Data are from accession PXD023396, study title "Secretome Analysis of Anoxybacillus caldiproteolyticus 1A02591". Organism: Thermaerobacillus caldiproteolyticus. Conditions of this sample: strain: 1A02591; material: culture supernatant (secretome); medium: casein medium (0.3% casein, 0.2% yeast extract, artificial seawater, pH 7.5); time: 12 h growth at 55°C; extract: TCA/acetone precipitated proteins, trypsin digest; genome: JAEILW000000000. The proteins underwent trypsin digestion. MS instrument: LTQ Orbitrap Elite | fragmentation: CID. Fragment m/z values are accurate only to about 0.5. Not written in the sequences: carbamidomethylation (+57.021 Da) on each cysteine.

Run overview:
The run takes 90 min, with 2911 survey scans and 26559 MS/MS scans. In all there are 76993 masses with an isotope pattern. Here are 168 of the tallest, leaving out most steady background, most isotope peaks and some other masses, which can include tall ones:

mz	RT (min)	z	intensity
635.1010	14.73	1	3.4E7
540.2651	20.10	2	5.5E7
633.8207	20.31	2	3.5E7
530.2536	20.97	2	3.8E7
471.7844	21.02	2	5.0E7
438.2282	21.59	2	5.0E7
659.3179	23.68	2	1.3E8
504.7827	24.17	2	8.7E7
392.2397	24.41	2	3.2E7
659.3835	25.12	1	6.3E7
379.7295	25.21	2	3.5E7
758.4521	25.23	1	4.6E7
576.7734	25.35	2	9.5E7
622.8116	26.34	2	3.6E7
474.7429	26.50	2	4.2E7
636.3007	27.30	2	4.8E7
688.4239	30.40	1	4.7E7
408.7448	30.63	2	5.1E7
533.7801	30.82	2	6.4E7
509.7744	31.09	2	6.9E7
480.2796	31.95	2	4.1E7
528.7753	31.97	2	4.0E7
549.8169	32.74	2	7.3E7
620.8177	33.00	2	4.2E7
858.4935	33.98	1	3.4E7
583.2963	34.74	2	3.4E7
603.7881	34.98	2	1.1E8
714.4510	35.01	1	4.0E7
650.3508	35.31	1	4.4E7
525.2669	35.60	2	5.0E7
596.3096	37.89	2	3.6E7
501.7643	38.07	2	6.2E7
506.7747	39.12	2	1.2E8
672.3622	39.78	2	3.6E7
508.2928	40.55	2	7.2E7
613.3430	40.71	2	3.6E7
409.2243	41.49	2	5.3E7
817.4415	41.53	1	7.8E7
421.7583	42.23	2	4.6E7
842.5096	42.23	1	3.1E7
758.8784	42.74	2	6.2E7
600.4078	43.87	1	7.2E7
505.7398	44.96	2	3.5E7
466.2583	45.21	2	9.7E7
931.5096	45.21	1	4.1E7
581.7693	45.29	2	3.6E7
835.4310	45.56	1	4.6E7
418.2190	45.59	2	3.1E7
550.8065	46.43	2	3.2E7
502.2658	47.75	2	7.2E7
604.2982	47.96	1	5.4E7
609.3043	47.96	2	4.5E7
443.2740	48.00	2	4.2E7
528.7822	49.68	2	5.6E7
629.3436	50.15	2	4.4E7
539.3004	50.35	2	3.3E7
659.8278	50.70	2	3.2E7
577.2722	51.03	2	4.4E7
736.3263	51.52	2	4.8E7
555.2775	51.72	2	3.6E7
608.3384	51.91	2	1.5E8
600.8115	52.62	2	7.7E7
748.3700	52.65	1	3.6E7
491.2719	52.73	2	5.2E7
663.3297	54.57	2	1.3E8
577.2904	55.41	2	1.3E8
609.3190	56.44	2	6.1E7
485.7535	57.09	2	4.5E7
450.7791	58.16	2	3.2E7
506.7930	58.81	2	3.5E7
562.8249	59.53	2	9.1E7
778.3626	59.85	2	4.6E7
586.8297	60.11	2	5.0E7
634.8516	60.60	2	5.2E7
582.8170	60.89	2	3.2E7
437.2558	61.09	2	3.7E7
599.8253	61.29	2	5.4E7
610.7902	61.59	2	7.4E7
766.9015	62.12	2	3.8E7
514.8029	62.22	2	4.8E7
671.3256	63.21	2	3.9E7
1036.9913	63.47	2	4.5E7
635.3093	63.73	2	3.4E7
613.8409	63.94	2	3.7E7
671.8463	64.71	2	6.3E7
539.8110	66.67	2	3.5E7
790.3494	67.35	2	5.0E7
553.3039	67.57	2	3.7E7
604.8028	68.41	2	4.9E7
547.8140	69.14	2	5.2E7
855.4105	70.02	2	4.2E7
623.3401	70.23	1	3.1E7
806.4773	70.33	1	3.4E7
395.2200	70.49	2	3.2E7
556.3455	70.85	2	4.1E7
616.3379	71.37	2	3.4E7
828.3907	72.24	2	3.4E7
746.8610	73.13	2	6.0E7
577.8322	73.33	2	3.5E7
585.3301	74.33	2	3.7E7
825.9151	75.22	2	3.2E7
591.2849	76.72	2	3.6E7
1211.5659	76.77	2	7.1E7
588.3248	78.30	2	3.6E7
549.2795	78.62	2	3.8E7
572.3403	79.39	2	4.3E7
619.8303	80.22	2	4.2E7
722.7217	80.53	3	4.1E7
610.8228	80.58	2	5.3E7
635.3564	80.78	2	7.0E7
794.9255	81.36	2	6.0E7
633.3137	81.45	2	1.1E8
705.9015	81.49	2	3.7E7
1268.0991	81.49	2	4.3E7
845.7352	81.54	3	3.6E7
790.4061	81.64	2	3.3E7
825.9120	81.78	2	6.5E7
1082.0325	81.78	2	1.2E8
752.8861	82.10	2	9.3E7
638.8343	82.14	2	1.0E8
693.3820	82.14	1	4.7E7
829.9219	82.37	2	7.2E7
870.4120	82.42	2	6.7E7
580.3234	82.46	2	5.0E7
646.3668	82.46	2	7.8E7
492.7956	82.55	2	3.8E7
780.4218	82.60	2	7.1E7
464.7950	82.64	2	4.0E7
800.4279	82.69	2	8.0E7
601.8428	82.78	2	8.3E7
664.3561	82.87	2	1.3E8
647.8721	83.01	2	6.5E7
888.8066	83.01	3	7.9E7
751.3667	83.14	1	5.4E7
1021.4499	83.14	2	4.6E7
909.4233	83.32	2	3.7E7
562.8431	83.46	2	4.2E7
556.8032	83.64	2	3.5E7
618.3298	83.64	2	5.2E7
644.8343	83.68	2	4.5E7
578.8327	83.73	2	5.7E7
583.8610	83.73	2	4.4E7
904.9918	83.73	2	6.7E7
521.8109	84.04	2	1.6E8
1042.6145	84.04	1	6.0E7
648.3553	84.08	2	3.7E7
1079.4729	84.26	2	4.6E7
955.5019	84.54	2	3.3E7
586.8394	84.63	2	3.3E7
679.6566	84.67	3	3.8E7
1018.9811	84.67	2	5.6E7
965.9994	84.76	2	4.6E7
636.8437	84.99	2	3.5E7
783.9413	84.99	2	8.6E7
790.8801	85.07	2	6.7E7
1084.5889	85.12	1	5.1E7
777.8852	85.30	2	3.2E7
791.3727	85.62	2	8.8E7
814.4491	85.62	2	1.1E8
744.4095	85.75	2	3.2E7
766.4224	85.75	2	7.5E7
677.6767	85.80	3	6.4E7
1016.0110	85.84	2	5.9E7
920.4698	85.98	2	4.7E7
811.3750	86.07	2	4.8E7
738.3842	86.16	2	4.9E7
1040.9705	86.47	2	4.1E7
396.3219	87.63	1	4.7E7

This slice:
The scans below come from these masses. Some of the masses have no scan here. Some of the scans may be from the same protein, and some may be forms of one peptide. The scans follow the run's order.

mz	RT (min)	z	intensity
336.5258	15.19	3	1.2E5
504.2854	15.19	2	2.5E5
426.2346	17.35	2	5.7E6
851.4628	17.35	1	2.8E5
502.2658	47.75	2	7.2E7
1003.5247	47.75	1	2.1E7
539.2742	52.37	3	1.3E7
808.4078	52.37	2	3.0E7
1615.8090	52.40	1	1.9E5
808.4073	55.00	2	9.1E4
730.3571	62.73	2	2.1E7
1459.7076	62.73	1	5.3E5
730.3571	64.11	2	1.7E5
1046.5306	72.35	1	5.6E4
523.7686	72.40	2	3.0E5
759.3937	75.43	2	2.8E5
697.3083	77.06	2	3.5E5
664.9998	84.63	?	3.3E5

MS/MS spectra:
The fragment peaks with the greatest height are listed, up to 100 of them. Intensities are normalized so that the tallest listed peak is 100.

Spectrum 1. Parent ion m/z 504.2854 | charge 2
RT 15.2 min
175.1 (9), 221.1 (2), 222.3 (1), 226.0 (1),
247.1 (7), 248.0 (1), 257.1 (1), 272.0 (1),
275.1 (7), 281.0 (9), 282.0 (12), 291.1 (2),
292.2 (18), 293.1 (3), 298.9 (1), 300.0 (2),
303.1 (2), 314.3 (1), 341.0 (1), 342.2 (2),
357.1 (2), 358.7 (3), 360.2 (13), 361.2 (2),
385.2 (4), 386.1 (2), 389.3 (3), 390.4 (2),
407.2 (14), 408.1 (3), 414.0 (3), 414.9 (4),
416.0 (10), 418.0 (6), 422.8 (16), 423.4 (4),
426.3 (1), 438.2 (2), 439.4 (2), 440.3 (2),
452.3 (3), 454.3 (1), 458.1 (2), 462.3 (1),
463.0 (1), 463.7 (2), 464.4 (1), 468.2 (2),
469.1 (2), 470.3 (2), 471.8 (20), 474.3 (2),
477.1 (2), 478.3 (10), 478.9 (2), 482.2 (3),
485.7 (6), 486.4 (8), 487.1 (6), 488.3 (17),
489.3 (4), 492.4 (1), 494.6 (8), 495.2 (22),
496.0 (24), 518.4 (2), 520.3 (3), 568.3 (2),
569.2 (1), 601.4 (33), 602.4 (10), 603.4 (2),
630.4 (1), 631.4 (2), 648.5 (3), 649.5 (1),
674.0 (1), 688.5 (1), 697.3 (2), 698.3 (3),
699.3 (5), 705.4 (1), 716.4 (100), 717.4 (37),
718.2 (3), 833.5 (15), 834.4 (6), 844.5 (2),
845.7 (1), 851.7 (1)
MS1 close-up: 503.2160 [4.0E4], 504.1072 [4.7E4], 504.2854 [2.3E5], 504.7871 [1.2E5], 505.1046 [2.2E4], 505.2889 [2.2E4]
Peptide: YKDLQGKR
Certainty: very high, 99%
Protein: Inorganic pyrophosphatase (ppa, A0A7V9Z377, Thermaerobacillus caldiproteolyticus)
Assignments: 716.4 (y6) | 717.4 (y6 M+1) | 601.4 (y5) | 495.2 (prec-H2O(2+)) | 292.2 (b2) | 488.3 (y4) | 422.8 (y7(2+)) | 833.5 (b7) | 407.2 (b3) | 360.2 (y3) | 602.4 (y5 M+1) | 175.1 (y1) | 275.1 (b2-NH3) | 834.4 (b7 M+1) | 699.3 (y6-NH3) | 489.3 (y4 M+1) | 520.3 (b4) | 408.1 (b3 M+1) | 648.5 (b5) | 358.7 (y6(2+)) | 389.3 (b3-H2O) | 361.2 (y3 M+1) | 649.5 (b5 M+1)

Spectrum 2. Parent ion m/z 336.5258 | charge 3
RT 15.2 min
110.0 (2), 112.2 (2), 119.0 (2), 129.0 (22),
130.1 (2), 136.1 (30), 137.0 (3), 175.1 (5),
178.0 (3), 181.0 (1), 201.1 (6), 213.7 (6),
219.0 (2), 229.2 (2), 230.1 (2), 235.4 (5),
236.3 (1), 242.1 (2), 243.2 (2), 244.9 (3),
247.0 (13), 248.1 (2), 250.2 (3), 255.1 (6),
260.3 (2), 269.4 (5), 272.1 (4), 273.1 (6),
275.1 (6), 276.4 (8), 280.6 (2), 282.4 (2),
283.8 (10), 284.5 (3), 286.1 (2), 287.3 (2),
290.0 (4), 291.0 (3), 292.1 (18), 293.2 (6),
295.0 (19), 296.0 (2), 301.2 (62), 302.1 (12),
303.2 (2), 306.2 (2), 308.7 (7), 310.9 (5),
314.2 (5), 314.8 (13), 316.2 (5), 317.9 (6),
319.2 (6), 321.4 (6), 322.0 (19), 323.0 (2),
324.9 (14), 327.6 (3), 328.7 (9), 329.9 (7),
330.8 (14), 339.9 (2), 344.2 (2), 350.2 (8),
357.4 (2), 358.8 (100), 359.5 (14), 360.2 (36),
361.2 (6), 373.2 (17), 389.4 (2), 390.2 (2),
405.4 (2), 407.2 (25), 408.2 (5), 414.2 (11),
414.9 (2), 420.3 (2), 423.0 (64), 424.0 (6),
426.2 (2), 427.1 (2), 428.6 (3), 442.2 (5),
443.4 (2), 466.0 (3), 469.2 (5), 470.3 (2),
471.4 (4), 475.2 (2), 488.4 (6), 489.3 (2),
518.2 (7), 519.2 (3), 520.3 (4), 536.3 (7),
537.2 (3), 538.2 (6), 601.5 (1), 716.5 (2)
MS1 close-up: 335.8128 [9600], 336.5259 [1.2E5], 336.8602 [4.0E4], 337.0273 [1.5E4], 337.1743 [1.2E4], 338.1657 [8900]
The same neutral mass as scan 1, at another charge and at about the same time. Recurring here: that scan's b3, b4, y1, y3, y4, y6, y6(2+) and y7(2+).
Peptide: YKDLQGKR
Certainty: very high, 99%
Protein: Inorganic pyrophosphatase (ppa, A0A7V9Z377, Thermaerobacillus caldiproteolyticus)
Assignments: 358.8 (y6(2+)) | 423.0 (y7(2+)) | 301.2 (y5(2+)) | 360.2 (y3) | 136.1 (Imm-Y) | 407.2 (b3) | 292.1 (b2) | 330.8 (prec-H2O(3+)) | 324.9 (b5(2+)) | 414.2 (y7-NH3(2+) or y7-H2O(2+)) | 488.4 (y4) | 361.2 (y3 M+1) | 175.1 (y1) | 408.2 (b3 M+1) | 520.3 (b4) | 716.5 (y6) | 489.3 (y4 M+1)

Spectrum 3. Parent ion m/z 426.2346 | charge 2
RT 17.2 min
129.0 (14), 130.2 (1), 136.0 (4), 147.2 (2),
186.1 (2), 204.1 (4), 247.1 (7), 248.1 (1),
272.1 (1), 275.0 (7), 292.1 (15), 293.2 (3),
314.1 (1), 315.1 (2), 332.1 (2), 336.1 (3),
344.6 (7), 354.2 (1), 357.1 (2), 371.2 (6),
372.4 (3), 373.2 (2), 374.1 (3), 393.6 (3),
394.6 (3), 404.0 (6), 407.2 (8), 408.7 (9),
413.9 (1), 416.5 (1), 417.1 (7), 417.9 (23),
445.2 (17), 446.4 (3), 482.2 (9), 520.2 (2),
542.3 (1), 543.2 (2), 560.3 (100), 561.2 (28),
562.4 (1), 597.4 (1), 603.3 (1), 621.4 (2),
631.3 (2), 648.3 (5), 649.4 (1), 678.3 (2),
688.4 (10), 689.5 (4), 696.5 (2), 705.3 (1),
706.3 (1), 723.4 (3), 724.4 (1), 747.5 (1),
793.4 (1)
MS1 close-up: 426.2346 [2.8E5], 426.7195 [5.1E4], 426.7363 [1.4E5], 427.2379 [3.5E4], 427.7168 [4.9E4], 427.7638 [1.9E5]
Compared with scan 2, this peptide measures about 156.10 Da lighter. Recurring here: that scan's b2 and b3. Shifted by that mass: that scan's y3 to 204.1 (y2 here), y4 to 332.1 (y3 here), y6 to 560.3 (y5 here).
Peptide: YKDLQGK
Certainty: very high, 99%
Protein: Inorganic pyrophosphatase (ppa, A0A7V9Z377, Thermaerobacillus caldiproteolyticus)
Assignments: 560.3 (y5) | 561.2 (y5 M+1) | 445.2 (y4) | 292.1 (b2) | 129.0 (y1-H2O) | 688.4 (y6) | 407.2 (b3) | 275.0 (b2-NH3) | 417.1 (prec-H2O(2+)) | 648.3 (b5) | 204.1 (y2) | 689.5 (y6 M+1) | 446.4 (y4 M+1) | 332.1 (y3) | 543.2 (y5-NH3) | 186.1 (y2-H2O) | 649.4 (b5 M+1)

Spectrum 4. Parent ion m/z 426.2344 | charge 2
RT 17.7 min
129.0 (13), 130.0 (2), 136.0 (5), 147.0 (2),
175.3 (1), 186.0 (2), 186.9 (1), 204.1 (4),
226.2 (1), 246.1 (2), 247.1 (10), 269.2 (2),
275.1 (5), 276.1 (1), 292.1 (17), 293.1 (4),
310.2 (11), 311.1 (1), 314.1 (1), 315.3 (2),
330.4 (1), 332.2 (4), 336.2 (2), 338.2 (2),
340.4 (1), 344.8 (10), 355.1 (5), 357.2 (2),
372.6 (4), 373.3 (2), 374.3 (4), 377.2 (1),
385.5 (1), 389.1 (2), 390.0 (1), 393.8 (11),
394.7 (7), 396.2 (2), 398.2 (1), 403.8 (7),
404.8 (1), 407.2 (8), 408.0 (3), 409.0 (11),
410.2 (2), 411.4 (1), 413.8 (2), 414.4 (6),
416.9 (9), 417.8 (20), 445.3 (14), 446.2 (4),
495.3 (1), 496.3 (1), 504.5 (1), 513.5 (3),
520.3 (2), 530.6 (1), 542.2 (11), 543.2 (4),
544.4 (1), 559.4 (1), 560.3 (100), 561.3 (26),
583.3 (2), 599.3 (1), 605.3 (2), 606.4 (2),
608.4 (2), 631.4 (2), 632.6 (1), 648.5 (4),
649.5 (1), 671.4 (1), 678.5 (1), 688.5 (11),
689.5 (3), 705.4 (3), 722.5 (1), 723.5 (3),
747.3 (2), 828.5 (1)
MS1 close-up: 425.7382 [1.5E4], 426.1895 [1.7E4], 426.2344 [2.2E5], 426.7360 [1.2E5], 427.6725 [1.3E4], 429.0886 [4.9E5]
The same precursor as scan 3. The peaks in common include scan 3's b2, b3, y2, y3, y4, y5 and y6.
Peptide: YKDLQGK
Certainty: very high, 99%
Protein: Inorganic pyrophosphatase (ppa, A0A7V9Z377, Thermaerobacillus caldiproteolyticus)
Assignments: 560.3 (y5) | 561.3 (y5 M+1) | 292.1 (b2) | 445.3 (y4) | 688.5 (y6) | 344.8 (y6(2+)) | 407.2 (b3) | 275.1 (b2-NH3) | 204.1 (y2) | 332.2 (y3) | 446.2 (y4 M+1) | 408.0 (b3 M+1) | 689.5 (y6 M+1) | 705.4 (b6) | 520.3 (b4) | 631.4 (b5-NH3) | 632.6 (b5-NH3 M+1)

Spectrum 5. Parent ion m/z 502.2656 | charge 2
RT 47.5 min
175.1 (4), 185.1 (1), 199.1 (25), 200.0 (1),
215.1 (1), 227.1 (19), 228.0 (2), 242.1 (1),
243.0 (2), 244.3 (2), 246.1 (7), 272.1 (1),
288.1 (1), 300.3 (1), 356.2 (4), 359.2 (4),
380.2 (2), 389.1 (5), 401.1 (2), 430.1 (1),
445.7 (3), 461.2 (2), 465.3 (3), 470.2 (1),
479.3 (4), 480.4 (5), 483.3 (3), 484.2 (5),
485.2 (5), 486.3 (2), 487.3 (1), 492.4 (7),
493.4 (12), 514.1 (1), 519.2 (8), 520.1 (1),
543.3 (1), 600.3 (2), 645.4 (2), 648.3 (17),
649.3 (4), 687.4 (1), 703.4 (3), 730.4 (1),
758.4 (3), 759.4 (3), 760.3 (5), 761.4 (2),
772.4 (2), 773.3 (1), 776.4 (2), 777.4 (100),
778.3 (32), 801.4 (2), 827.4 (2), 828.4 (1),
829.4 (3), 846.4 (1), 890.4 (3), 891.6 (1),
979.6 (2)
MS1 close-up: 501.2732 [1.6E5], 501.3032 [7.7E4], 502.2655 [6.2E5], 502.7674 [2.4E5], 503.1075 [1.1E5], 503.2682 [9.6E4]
Peptide: LIEECIAR
Certainty: very high, 99%
Protein: Inorganic pyrophosphatase (ppa, A0A7V9Z377, Thermaerobacillus caldiproteolyticus)
Assignments: 777.4 (y6) | 778.3 (y6 M+1) | 199.1 (a2) | 227.1 (b2) | 648.3 (y5) | 493.4 (prec-H2O(2+)) | 519.2 (y4) | 246.1 (y2) | 485.2 (b4) | 760.3 (y6-NH3) | 389.1 (y6(2+)) | 649.3 (y5 M+1) | 356.2 (b3) | 175.1 (y1) | 359.2 (y3) | 890.4 (y7) | 829.4 (b7) | 758.4 (b6) | 445.7 (y7(2+)) | 645.4 (b5) | 486.3 (b4 M+1) | 761.4 (y6-NH3 M+1) | 891.6 (y7 M+1) | 520.1 (y4 M+1)

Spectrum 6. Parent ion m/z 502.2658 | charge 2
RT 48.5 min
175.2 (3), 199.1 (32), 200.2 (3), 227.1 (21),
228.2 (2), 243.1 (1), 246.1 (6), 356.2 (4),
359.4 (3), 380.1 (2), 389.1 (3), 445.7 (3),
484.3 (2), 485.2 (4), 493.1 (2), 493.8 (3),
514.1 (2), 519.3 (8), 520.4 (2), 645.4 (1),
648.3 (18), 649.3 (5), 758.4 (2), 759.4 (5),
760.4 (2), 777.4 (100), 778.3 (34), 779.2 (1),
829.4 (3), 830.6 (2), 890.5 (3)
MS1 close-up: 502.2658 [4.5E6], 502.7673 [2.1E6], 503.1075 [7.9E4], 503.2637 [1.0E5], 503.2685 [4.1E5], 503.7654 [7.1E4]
The same precursor as scan 5. The peaks in common include that scan's y2, y3, y4, y5, y6, y6(2+), y7 and y7(2+).
Peptide: LIEECIAR
Certainty: very high, 99%
Protein: Inorganic pyrophosphatase (ppa, A0A7V9Z377, Thermaerobacillus caldiproteolyticus)
Assignments: 777.4 (y6) | 778.3 (y6 M+1) | 199.1 (a2) | 227.1 (b2) | 648.3 (y5) | 519.3 (y4) | 246.1 (y2) | 649.3 (y5 M+1) | 759.4 (y6-H2O) | 356.2 (b3) | 485.2 (b4) | 829.4 (b7) | 890.5 (y7) | 389.1 (y6(2+)) | 359.4 (y3) | 175.2 (y1) | 445.7 (y7(2+)) | 830.6 (b7 M+1) | 758.4 (b6) | 520.4 (y4 M+1) | 760.4 (y6-H2O M+1)

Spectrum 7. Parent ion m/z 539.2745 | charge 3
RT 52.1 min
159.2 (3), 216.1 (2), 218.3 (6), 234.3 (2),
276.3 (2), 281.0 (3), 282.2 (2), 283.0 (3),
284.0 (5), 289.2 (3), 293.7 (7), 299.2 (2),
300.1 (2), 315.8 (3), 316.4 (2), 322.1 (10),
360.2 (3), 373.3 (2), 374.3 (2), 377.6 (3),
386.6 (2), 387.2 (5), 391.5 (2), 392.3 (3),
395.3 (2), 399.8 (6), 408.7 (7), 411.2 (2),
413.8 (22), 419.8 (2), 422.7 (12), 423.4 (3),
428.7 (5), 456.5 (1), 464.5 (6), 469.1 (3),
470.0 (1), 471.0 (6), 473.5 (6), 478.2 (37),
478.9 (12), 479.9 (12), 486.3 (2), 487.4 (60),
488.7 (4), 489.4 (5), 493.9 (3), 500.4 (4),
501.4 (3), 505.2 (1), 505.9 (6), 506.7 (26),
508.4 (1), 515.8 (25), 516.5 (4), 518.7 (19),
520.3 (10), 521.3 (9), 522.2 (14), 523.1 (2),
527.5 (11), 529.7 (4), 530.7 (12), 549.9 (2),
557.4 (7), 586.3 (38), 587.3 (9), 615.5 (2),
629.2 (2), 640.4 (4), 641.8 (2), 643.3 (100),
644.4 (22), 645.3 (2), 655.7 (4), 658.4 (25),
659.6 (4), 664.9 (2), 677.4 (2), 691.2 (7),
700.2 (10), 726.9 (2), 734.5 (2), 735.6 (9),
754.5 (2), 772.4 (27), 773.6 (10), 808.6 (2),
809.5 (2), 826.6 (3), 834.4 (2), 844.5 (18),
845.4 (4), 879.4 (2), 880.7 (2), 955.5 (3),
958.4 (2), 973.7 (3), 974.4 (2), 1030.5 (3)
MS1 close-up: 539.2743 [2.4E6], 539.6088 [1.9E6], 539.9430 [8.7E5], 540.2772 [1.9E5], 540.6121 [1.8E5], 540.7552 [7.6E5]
Peptide: RTEIGTWEGPEAAAK
Certainty: very high, 99%
Protein: Inorganic pyrophosphatase (ppa, A0A7V9Z377, Thermaerobacillus caldiproteolyticus)
Assignments: 643.3 (y7) | 487.4 (b8(2+)) | 586.3 (y6) | 478.2 (b8-H2O(2+)) | 772.4 (y8) | 506.7 (b9-H2O(2+)) | 658.4 (b6) | 515.8 (b9(2+)) | 413.8 (b7-H2O(2+)) | 644.4 (y7 M+1) | 844.5 (b7) | 422.7 (b7(2+)) | 530.7 (y10(2+)) | 700.2 (b13(2+)) | 322.1 (y7(2+)) | 773.6 (y8 M+1) | 587.3 (y6 M+1) | 735.6 (b14(2+)) | 557.4 (b5) | 218.3 (y2) | 387.2 (b3) | 489.4 (y5) | 500.4 (b4) | 640.4 (b6-H2O) | 845.4 (b7 M+1) | 1030.5 (b9) | 955.5 (b8-H2O) | 289.2 (y3) | 360.2 (y4) | 159.2 (Imm-W) | 958.4 (y9)

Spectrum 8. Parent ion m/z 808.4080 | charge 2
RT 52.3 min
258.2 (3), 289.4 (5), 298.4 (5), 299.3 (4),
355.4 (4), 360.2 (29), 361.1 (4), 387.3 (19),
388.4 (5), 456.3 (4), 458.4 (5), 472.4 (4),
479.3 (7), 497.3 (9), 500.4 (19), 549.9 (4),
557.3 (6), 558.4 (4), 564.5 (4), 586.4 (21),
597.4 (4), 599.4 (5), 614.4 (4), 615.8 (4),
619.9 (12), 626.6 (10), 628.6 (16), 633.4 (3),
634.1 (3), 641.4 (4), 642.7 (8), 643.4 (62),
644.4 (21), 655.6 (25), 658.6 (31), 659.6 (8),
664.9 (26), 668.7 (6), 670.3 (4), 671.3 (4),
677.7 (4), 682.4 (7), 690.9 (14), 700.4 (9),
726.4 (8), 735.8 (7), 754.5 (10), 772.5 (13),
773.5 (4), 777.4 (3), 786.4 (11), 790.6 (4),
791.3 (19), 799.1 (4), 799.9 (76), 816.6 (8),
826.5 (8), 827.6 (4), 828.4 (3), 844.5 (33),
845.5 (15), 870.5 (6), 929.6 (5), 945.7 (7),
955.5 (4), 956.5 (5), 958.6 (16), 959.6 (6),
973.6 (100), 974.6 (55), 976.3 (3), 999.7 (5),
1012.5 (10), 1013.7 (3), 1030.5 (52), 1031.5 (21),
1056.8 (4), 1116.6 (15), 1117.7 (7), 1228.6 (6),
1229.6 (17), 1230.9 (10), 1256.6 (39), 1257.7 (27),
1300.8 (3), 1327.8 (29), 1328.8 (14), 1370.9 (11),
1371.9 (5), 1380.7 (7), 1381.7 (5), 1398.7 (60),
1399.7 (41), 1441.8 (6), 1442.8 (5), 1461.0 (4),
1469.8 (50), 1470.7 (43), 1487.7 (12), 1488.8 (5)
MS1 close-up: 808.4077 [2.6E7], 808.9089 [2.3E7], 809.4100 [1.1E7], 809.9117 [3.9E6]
Same neutral mass as scan 7, at another charge and at about the same time. Recurring here: scan 7's b6, b7, b9, y4, y6, y7, y8 and y9.
Peptide: RTEIGTWEGPEAAAK
Certainty: very high, 99%
Protein: Inorganic pyrophosphatase (ppa, A0A7V9Z377, Thermaerobacillus caldiproteolyticus)
Assignments: 973.6 (b8) | 643.4 (y7) | 1398.7 (b13) | 974.6 (b8 M+1) | 1030.5 (b9) | 1469.8 (b14) | 1470.7 (b14 M+1) | 1399.7 (b13 M+1) | 1256.6 (b11) | 844.5 (b7) | 658.6 (b6) | 1327.8 (b12) | 360.2 (y4) | 1257.7 (b11 M+1) | 644.4 (y7 M+1) | 1031.5 (b9 M+1) | 586.4 (y6) | 500.4 (b4) | 387.3 (b3) | 1229.6 (y12) | 958.6 (y9) | 845.5 (b7 M+1) | 1116.6 (y11) | 1328.8 (b12 M+1) | 772.5 (y8) | 1012.5 (b9-H2O) | 754.5 (y8-H2O) | 659.6 (b6 M+1) | 826.5 (b7-H2O) | 1380.7 (b13-H2O) | 1117.7 (y11 M+1) | 959.6 (y9 M+1) | 557.3 (b5) | 1228.6 (a11) | 956.5 (b8-NH3) | 388.4 (b3 M+1) | 955.5 (b8-H2O) | 641.4 (b6-NH3) | 773.5 (y8 M+1) | 361.1 (y4 M+1) | 258.2 (b2) | 1013.7 (b9-H2O M+1)

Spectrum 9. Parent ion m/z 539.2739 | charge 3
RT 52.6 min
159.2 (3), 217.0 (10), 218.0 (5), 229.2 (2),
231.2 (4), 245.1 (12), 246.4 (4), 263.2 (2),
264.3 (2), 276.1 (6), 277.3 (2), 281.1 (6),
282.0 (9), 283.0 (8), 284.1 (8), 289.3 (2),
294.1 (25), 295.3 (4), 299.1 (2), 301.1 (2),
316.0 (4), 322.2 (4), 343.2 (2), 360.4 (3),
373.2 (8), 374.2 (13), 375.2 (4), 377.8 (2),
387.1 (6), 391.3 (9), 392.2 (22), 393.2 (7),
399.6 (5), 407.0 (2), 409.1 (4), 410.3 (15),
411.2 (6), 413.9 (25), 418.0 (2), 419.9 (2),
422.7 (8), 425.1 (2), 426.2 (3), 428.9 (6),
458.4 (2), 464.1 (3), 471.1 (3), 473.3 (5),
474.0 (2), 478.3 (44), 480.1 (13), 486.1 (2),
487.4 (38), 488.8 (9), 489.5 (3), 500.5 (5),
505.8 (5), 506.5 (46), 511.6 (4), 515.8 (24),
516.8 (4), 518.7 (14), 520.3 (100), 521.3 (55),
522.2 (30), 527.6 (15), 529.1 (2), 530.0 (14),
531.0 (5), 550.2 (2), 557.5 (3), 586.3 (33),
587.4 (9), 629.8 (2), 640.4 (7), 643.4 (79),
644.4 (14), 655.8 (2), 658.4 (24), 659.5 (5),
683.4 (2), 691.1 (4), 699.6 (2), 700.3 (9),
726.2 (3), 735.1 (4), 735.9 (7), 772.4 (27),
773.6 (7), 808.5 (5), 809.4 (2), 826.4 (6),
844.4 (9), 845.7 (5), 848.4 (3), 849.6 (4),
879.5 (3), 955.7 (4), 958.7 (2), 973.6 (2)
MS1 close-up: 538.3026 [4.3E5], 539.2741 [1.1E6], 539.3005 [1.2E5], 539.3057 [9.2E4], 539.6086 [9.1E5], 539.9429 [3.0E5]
The same neutral mass as scan 8, at another charge and at about the same time. The peaks in common include scan 8's b6, b7, b8, y6, y7 and y8.
Peptide: RTEIGTWEGPEAAAK
Certainty: very high, 99%
Protein: Inorganic pyrophosphatase (ppa, A0A7V9Z377, Thermaerobacillus caldiproteolyticus)
Assignments: 643.4 (y7) | 478.3 (b8-H2O(2+)) | 487.4 (b8(2+)) | 586.3 (y6) | 772.4 (y8) | 413.9 (b7-H2O(2+)) | 515.8 (b9(2+)) | 658.4 (b6) | 644.4 (y7 M+1) | 480.1 (y9(2+)) | 844.4 (b7) | 587.4 (y6 M+1) | 700.3 (b13(2+)) | 422.7 (b7(2+)) | 640.4 (b6-H2O) | 773.6 (y8 M+1) | 659.5 (b6 M+1) | 322.2 (y7(2+)) | 159.2 (Imm-W) | 973.6 (b8) | 289.3 (y3)

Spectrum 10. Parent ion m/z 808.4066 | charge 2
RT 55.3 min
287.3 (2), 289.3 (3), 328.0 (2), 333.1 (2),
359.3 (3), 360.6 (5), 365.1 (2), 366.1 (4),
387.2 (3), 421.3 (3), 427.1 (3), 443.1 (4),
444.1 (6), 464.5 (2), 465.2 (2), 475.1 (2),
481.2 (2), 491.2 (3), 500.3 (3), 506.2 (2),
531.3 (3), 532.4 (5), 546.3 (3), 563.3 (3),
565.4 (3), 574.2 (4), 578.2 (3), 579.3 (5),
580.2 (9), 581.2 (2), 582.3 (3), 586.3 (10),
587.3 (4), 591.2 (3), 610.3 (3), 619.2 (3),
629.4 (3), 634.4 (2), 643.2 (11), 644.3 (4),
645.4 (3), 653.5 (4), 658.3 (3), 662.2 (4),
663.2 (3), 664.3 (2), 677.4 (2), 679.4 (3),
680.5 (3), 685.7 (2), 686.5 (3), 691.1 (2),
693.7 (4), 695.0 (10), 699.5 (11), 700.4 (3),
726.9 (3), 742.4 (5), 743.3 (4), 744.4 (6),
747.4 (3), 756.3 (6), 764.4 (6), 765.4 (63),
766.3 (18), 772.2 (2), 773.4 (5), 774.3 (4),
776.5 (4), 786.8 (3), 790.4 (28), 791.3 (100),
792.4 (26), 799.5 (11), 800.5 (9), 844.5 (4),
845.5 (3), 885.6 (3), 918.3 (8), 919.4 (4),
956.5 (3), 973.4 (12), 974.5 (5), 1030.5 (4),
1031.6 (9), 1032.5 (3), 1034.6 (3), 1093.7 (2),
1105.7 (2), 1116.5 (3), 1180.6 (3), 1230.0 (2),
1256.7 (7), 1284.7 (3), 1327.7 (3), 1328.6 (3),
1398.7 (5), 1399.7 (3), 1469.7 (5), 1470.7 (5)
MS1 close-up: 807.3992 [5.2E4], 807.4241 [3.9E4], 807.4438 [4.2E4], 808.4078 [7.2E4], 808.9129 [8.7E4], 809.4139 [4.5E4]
The same neutral mass as scan 9, in a different charge state, but 3 min later. Shared peaks include that scan's b6, b7, b8, y3, y6 and y7.
Peptide: RTEIGTWEGPEAAAK
Certainty: high, 90%
Protein: Inorganic pyrophosphatase (ppa, A0A7V9Z377, Thermaerobacillus caldiproteolyticus)
Assignments: 973.4 (b8) | 643.2 (y7) | 799.5 (prec-H2O(2+)) | 586.3 (y6) | 1256.7 (b11) | 1469.7 (b14) | 1398.7 (b13) | 1470.7 (b14 M+1) | 974.5 (b8 M+1) | 644.3 (y7 M+1) | 587.3 (y6 M+1) | 1030.5 (b9) | 844.5 (b7) | 956.5 (b8-NH3) | 1399.7 (b13 M+1) | 658.3 (b6) | 500.3 (b4) | 289.3 (y3) | 1327.7 (b12) | 387.2 (b3) | 1116.5 (y11) | 1328.6 (b12 M+1) | 359.3 (a3)

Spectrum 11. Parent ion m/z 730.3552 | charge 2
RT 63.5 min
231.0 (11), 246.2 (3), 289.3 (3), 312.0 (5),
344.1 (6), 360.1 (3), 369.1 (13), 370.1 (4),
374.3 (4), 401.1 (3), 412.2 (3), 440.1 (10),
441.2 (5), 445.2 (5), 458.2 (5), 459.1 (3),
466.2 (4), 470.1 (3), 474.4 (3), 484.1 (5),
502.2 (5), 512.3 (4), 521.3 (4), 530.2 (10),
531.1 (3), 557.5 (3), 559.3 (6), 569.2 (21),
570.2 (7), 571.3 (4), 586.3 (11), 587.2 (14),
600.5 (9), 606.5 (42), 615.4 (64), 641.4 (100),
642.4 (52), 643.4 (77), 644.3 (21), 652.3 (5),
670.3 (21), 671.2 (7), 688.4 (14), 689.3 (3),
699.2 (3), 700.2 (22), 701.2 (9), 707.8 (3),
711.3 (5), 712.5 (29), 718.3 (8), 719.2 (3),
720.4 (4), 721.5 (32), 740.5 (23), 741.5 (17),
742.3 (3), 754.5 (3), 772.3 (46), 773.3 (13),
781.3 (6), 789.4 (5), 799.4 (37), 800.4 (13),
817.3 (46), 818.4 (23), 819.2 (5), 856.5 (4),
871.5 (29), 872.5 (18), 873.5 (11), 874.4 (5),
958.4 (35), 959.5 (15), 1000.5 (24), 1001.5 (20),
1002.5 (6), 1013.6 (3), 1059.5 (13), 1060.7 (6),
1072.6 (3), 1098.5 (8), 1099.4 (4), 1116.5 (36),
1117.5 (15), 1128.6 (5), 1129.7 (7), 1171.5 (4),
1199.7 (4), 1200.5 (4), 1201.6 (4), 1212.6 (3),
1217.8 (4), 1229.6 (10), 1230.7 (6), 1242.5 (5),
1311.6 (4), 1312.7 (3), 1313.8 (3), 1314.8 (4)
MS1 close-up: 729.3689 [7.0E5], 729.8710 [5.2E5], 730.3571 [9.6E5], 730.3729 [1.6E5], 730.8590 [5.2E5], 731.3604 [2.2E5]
Compared with scan 10, the neutral mass is about 156.10 Da lighter. The peaks in common include that scan's y3, y6, y7 and y11. Shifted by that mass: scan 10's b3 to 231.0 (b2 here), b4 to 344.1 (b3 here), b6 to 502.2 (b5 here), b7 to 688.4 (b6 here), b8 to 817.3 (b7 here).
Peptide: TEIGTWEGPEAAAK
Certainty: very high, 99%
Protein: Inorganic pyrophosphatase (ppa, A0A7V9Z377, Thermaerobacillus caldiproteolyticus)
Assignments: 643.4 (y7) | 615.4 (y12(2+)) | 772.3 (y8) | 817.3 (b7) | 606.5 (y12-H2O(2+)) | 799.4 (b7-H2O) | 1116.5 (y11) | 958.4 (y9) | 721.5 (prec-H2O(2+)) | 818.4 (b7 M+1) | 670.3 (b6-H2O) | 644.3 (y7 M+1) | 569.2 (y6-NH3) | 1117.5 (y11 M+1) | 959.5 (y9 M+1) | 688.4 (b6) | 800.4 (b7-H2O M+1) | 1059.5 (y10) | 773.3 (y8 M+1) | 586.3 (y6) | 231.0 (b2) | 1229.6 (y12) | 530.2 (y10(2+)) | 1098.5 (y11-H2O) | 570.2 (y6-NH3 M+1) | 671.2 (b6-H2O M+1) | 344.1 (b3) | 1060.7 (y10 M+1) | 1230.7 (y12 M+1) | 484.1 (b5-H2O) | 502.2 (b5) | 1242.5 (b12) | 874.4 (b8) | 1171.5 (b11) | 1212.6 (y12-NH3) | 689.3 (b6 M+1) | 401.1 (b4) | 289.3 (y3) | 360.1 (y4)

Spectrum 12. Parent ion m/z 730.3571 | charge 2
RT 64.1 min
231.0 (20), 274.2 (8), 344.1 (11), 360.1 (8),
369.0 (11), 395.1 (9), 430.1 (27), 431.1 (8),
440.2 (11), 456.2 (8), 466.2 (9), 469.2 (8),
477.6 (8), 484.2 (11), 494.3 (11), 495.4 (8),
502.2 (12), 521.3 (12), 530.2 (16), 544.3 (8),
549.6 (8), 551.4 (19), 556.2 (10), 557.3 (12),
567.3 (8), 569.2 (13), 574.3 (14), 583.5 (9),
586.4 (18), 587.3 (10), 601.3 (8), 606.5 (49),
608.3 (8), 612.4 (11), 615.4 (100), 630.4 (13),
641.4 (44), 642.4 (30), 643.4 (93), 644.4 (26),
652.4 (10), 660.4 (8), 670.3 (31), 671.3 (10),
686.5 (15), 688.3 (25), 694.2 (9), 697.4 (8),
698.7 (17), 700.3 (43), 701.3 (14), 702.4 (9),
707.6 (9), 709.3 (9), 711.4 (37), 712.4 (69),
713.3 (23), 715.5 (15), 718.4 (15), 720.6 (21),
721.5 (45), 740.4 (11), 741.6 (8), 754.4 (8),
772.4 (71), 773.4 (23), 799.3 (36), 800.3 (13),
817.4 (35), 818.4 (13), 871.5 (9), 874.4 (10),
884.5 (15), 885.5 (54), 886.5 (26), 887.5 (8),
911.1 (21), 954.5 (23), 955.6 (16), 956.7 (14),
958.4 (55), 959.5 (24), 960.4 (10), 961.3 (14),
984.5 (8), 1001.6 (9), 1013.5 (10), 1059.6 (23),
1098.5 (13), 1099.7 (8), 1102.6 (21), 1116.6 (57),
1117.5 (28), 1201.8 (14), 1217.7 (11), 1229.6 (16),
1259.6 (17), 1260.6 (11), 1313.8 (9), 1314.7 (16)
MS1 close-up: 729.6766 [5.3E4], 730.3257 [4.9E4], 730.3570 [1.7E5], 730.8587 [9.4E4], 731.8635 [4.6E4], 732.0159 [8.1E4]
The same precursor as scan 11. Shared peaks include scan 11's y6, y7, y8, y9, y10, y11, y12 and y12(2+).
Peptide: TEIGTWEGPEAAAK
Certainty: very high, 99%
Protein: Inorganic pyrophosphatase (ppa, A0A7V9Z377, Thermaerobacillus caldiproteolyticus)
Assignments: 615.4 (y12(2+)) | 643.4 (y7) | 772.4 (y8) | 1116.6 (y11) | 958.4 (y9) | 721.5 (prec-H2O(2+)) | 799.3 (b7-H2O) | 817.4 (b7) | 670.3 (b6-H2O) | 1117.5 (y11 M+1) | 644.4 (y7 M+1) | 688.3 (b6) | 959.5 (y9 M+1) | 773.4 (y8 M+1) | 1059.6 (y10) | 231.0 (b2) | 586.4 (y6) | 1229.6 (y12) | 1098.5 (y11-H2O) | 818.4 (b7 M+1) | 800.3 (b7-H2O M+1) | 502.2 (b5) | 344.1 (b3) | 484.2 (b5-H2O) | 671.3 (b6-H2O M+1) | 874.4 (b8) | 1099.7 (y11-H2O M+1) | 660.4 (a6) | 754.4 (y8-H2O) | 360.1 (y4)

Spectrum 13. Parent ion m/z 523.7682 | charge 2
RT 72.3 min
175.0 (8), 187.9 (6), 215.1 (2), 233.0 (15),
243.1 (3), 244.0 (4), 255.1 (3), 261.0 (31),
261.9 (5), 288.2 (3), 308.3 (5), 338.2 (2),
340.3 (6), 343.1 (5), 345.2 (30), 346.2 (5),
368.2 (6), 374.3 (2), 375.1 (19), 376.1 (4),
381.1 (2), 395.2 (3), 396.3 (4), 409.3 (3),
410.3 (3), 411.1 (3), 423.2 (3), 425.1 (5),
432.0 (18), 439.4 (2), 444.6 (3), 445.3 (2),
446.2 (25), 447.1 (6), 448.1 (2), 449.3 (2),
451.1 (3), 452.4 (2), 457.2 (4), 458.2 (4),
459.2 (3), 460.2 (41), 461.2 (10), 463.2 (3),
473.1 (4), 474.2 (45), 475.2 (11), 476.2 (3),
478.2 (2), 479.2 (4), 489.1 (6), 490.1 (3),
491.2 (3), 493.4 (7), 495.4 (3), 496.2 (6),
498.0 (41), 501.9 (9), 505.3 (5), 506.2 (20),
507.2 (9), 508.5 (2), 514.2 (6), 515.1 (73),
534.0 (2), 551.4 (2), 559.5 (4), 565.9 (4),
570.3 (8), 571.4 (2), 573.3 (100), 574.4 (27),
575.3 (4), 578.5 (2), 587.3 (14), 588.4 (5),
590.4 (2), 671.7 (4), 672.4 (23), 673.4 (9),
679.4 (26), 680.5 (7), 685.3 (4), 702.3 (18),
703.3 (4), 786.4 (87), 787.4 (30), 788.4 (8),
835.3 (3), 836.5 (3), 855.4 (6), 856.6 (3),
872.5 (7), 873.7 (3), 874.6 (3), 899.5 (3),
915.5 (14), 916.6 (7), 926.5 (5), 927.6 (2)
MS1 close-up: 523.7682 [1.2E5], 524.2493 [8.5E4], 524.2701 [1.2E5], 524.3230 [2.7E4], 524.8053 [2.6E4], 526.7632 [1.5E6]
Peptide: MENVLDGIR
Certainty: very high, 99%
Protein: Chemotaxis protein CheA (HNR31_000742, A0A7V9Z4M1, Thermaerobacillus caldiproteolyticus)
Assignments: 573.3 (y5) | 786.4 (y7) | 515.1 (prec-H2O(2+)) | 474.2 (b4) | 460.2 (y4) | 261.0 (b2) | 787.4 (y7 M+1) | 345.2 (y3) | 574.4 (y5 M+1) | 446.2 (a4) | 672.4 (y6) | 375.1 (b3) | 702.3 (b6) | 233.0 (a2) | 915.5 (y8) | 587.3 (b5) | 475.2 (b4 M+1) | 461.2 (y4 M+1) | 673.4 (y6 M+1) | 175.0 (y1) | 570.3 (b5-NH3) | 872.5 (b8) | 916.6 (y8 M+1) | 855.4 (b8-NH3) | 588.4 (b5 M+1) | 703.3 (b6 M+1) | 685.3 (b6-NH3) | 376.1 (b3 M+1) | 457.2 (b4-NH3) | 288.2 (y2) | 873.7 (b8 M+1) | 856.6 (b8-NH3 M+1) | 243.1 (b2-H2O) | 571.4 (b5-NH3 M+1)

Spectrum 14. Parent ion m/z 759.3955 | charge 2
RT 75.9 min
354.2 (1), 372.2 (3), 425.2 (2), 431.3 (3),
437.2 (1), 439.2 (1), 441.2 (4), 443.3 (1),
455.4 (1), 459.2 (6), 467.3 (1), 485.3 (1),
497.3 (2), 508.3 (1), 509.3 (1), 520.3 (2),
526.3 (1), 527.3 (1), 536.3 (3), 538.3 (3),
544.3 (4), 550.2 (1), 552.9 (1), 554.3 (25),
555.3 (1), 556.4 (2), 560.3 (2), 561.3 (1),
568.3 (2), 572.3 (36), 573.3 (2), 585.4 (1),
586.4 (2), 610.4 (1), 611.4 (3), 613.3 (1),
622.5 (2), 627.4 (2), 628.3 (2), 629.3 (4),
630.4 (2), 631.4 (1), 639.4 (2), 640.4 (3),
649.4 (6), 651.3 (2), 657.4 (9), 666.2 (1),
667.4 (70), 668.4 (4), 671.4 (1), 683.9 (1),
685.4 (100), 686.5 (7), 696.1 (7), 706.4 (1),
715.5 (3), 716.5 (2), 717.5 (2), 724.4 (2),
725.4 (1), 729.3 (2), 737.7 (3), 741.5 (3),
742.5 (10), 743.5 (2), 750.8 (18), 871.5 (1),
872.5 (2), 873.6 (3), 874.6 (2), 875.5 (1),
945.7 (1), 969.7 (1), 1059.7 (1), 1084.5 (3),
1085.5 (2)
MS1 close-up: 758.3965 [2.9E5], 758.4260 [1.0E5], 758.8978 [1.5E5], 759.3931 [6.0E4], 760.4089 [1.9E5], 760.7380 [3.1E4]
Peptide: no reliable match

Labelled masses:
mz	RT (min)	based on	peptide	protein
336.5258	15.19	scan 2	YKDLQGKR	ppa
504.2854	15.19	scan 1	YKDLQGKR	ppa
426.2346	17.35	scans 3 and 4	YKDLQGK	ppa
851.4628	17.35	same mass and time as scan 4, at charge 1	YKDLQGK	ppa
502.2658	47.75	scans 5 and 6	LIEECIAR	ppa
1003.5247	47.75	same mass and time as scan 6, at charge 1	LIEECIAR	ppa
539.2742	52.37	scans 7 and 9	RTEIGTWEGPEAAAK	ppa
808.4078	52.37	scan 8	RTEIGTWEGPEAAAK	ppa
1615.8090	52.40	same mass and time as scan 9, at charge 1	RTEIGTWEGPEAAAK	ppa
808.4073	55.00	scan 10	RTEIGTWEGPEAAAK	ppa
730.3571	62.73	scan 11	TEIGTWEGPEAAAK	ppa
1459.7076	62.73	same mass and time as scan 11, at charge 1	TEIGTWEGPEAAAK	ppa
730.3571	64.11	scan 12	TEIGTWEGPEAAAK	ppa
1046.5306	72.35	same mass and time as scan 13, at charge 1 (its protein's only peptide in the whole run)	MENVLDGIR	Chemotaxis protein CheA (A0A7V9Z4M1) (rests on one peptide)
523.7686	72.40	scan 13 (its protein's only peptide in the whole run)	MENVLDGIR	Chemotaxis protein CheA (A0A7V9Z4M1) (rests on one peptide)
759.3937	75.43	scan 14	unassigned	-
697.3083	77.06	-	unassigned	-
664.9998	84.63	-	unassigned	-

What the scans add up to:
- Scans 1, 2, 3, 4, 5, 6, 7, 8, 9, 10, 11 and 12: 5 peptides of Inorganic pyrophosphatase (ppa, A0A7V9Z377, Thermaerobacillus caldiproteolyticus). These scans cover residues 131-160 of its 167 residues.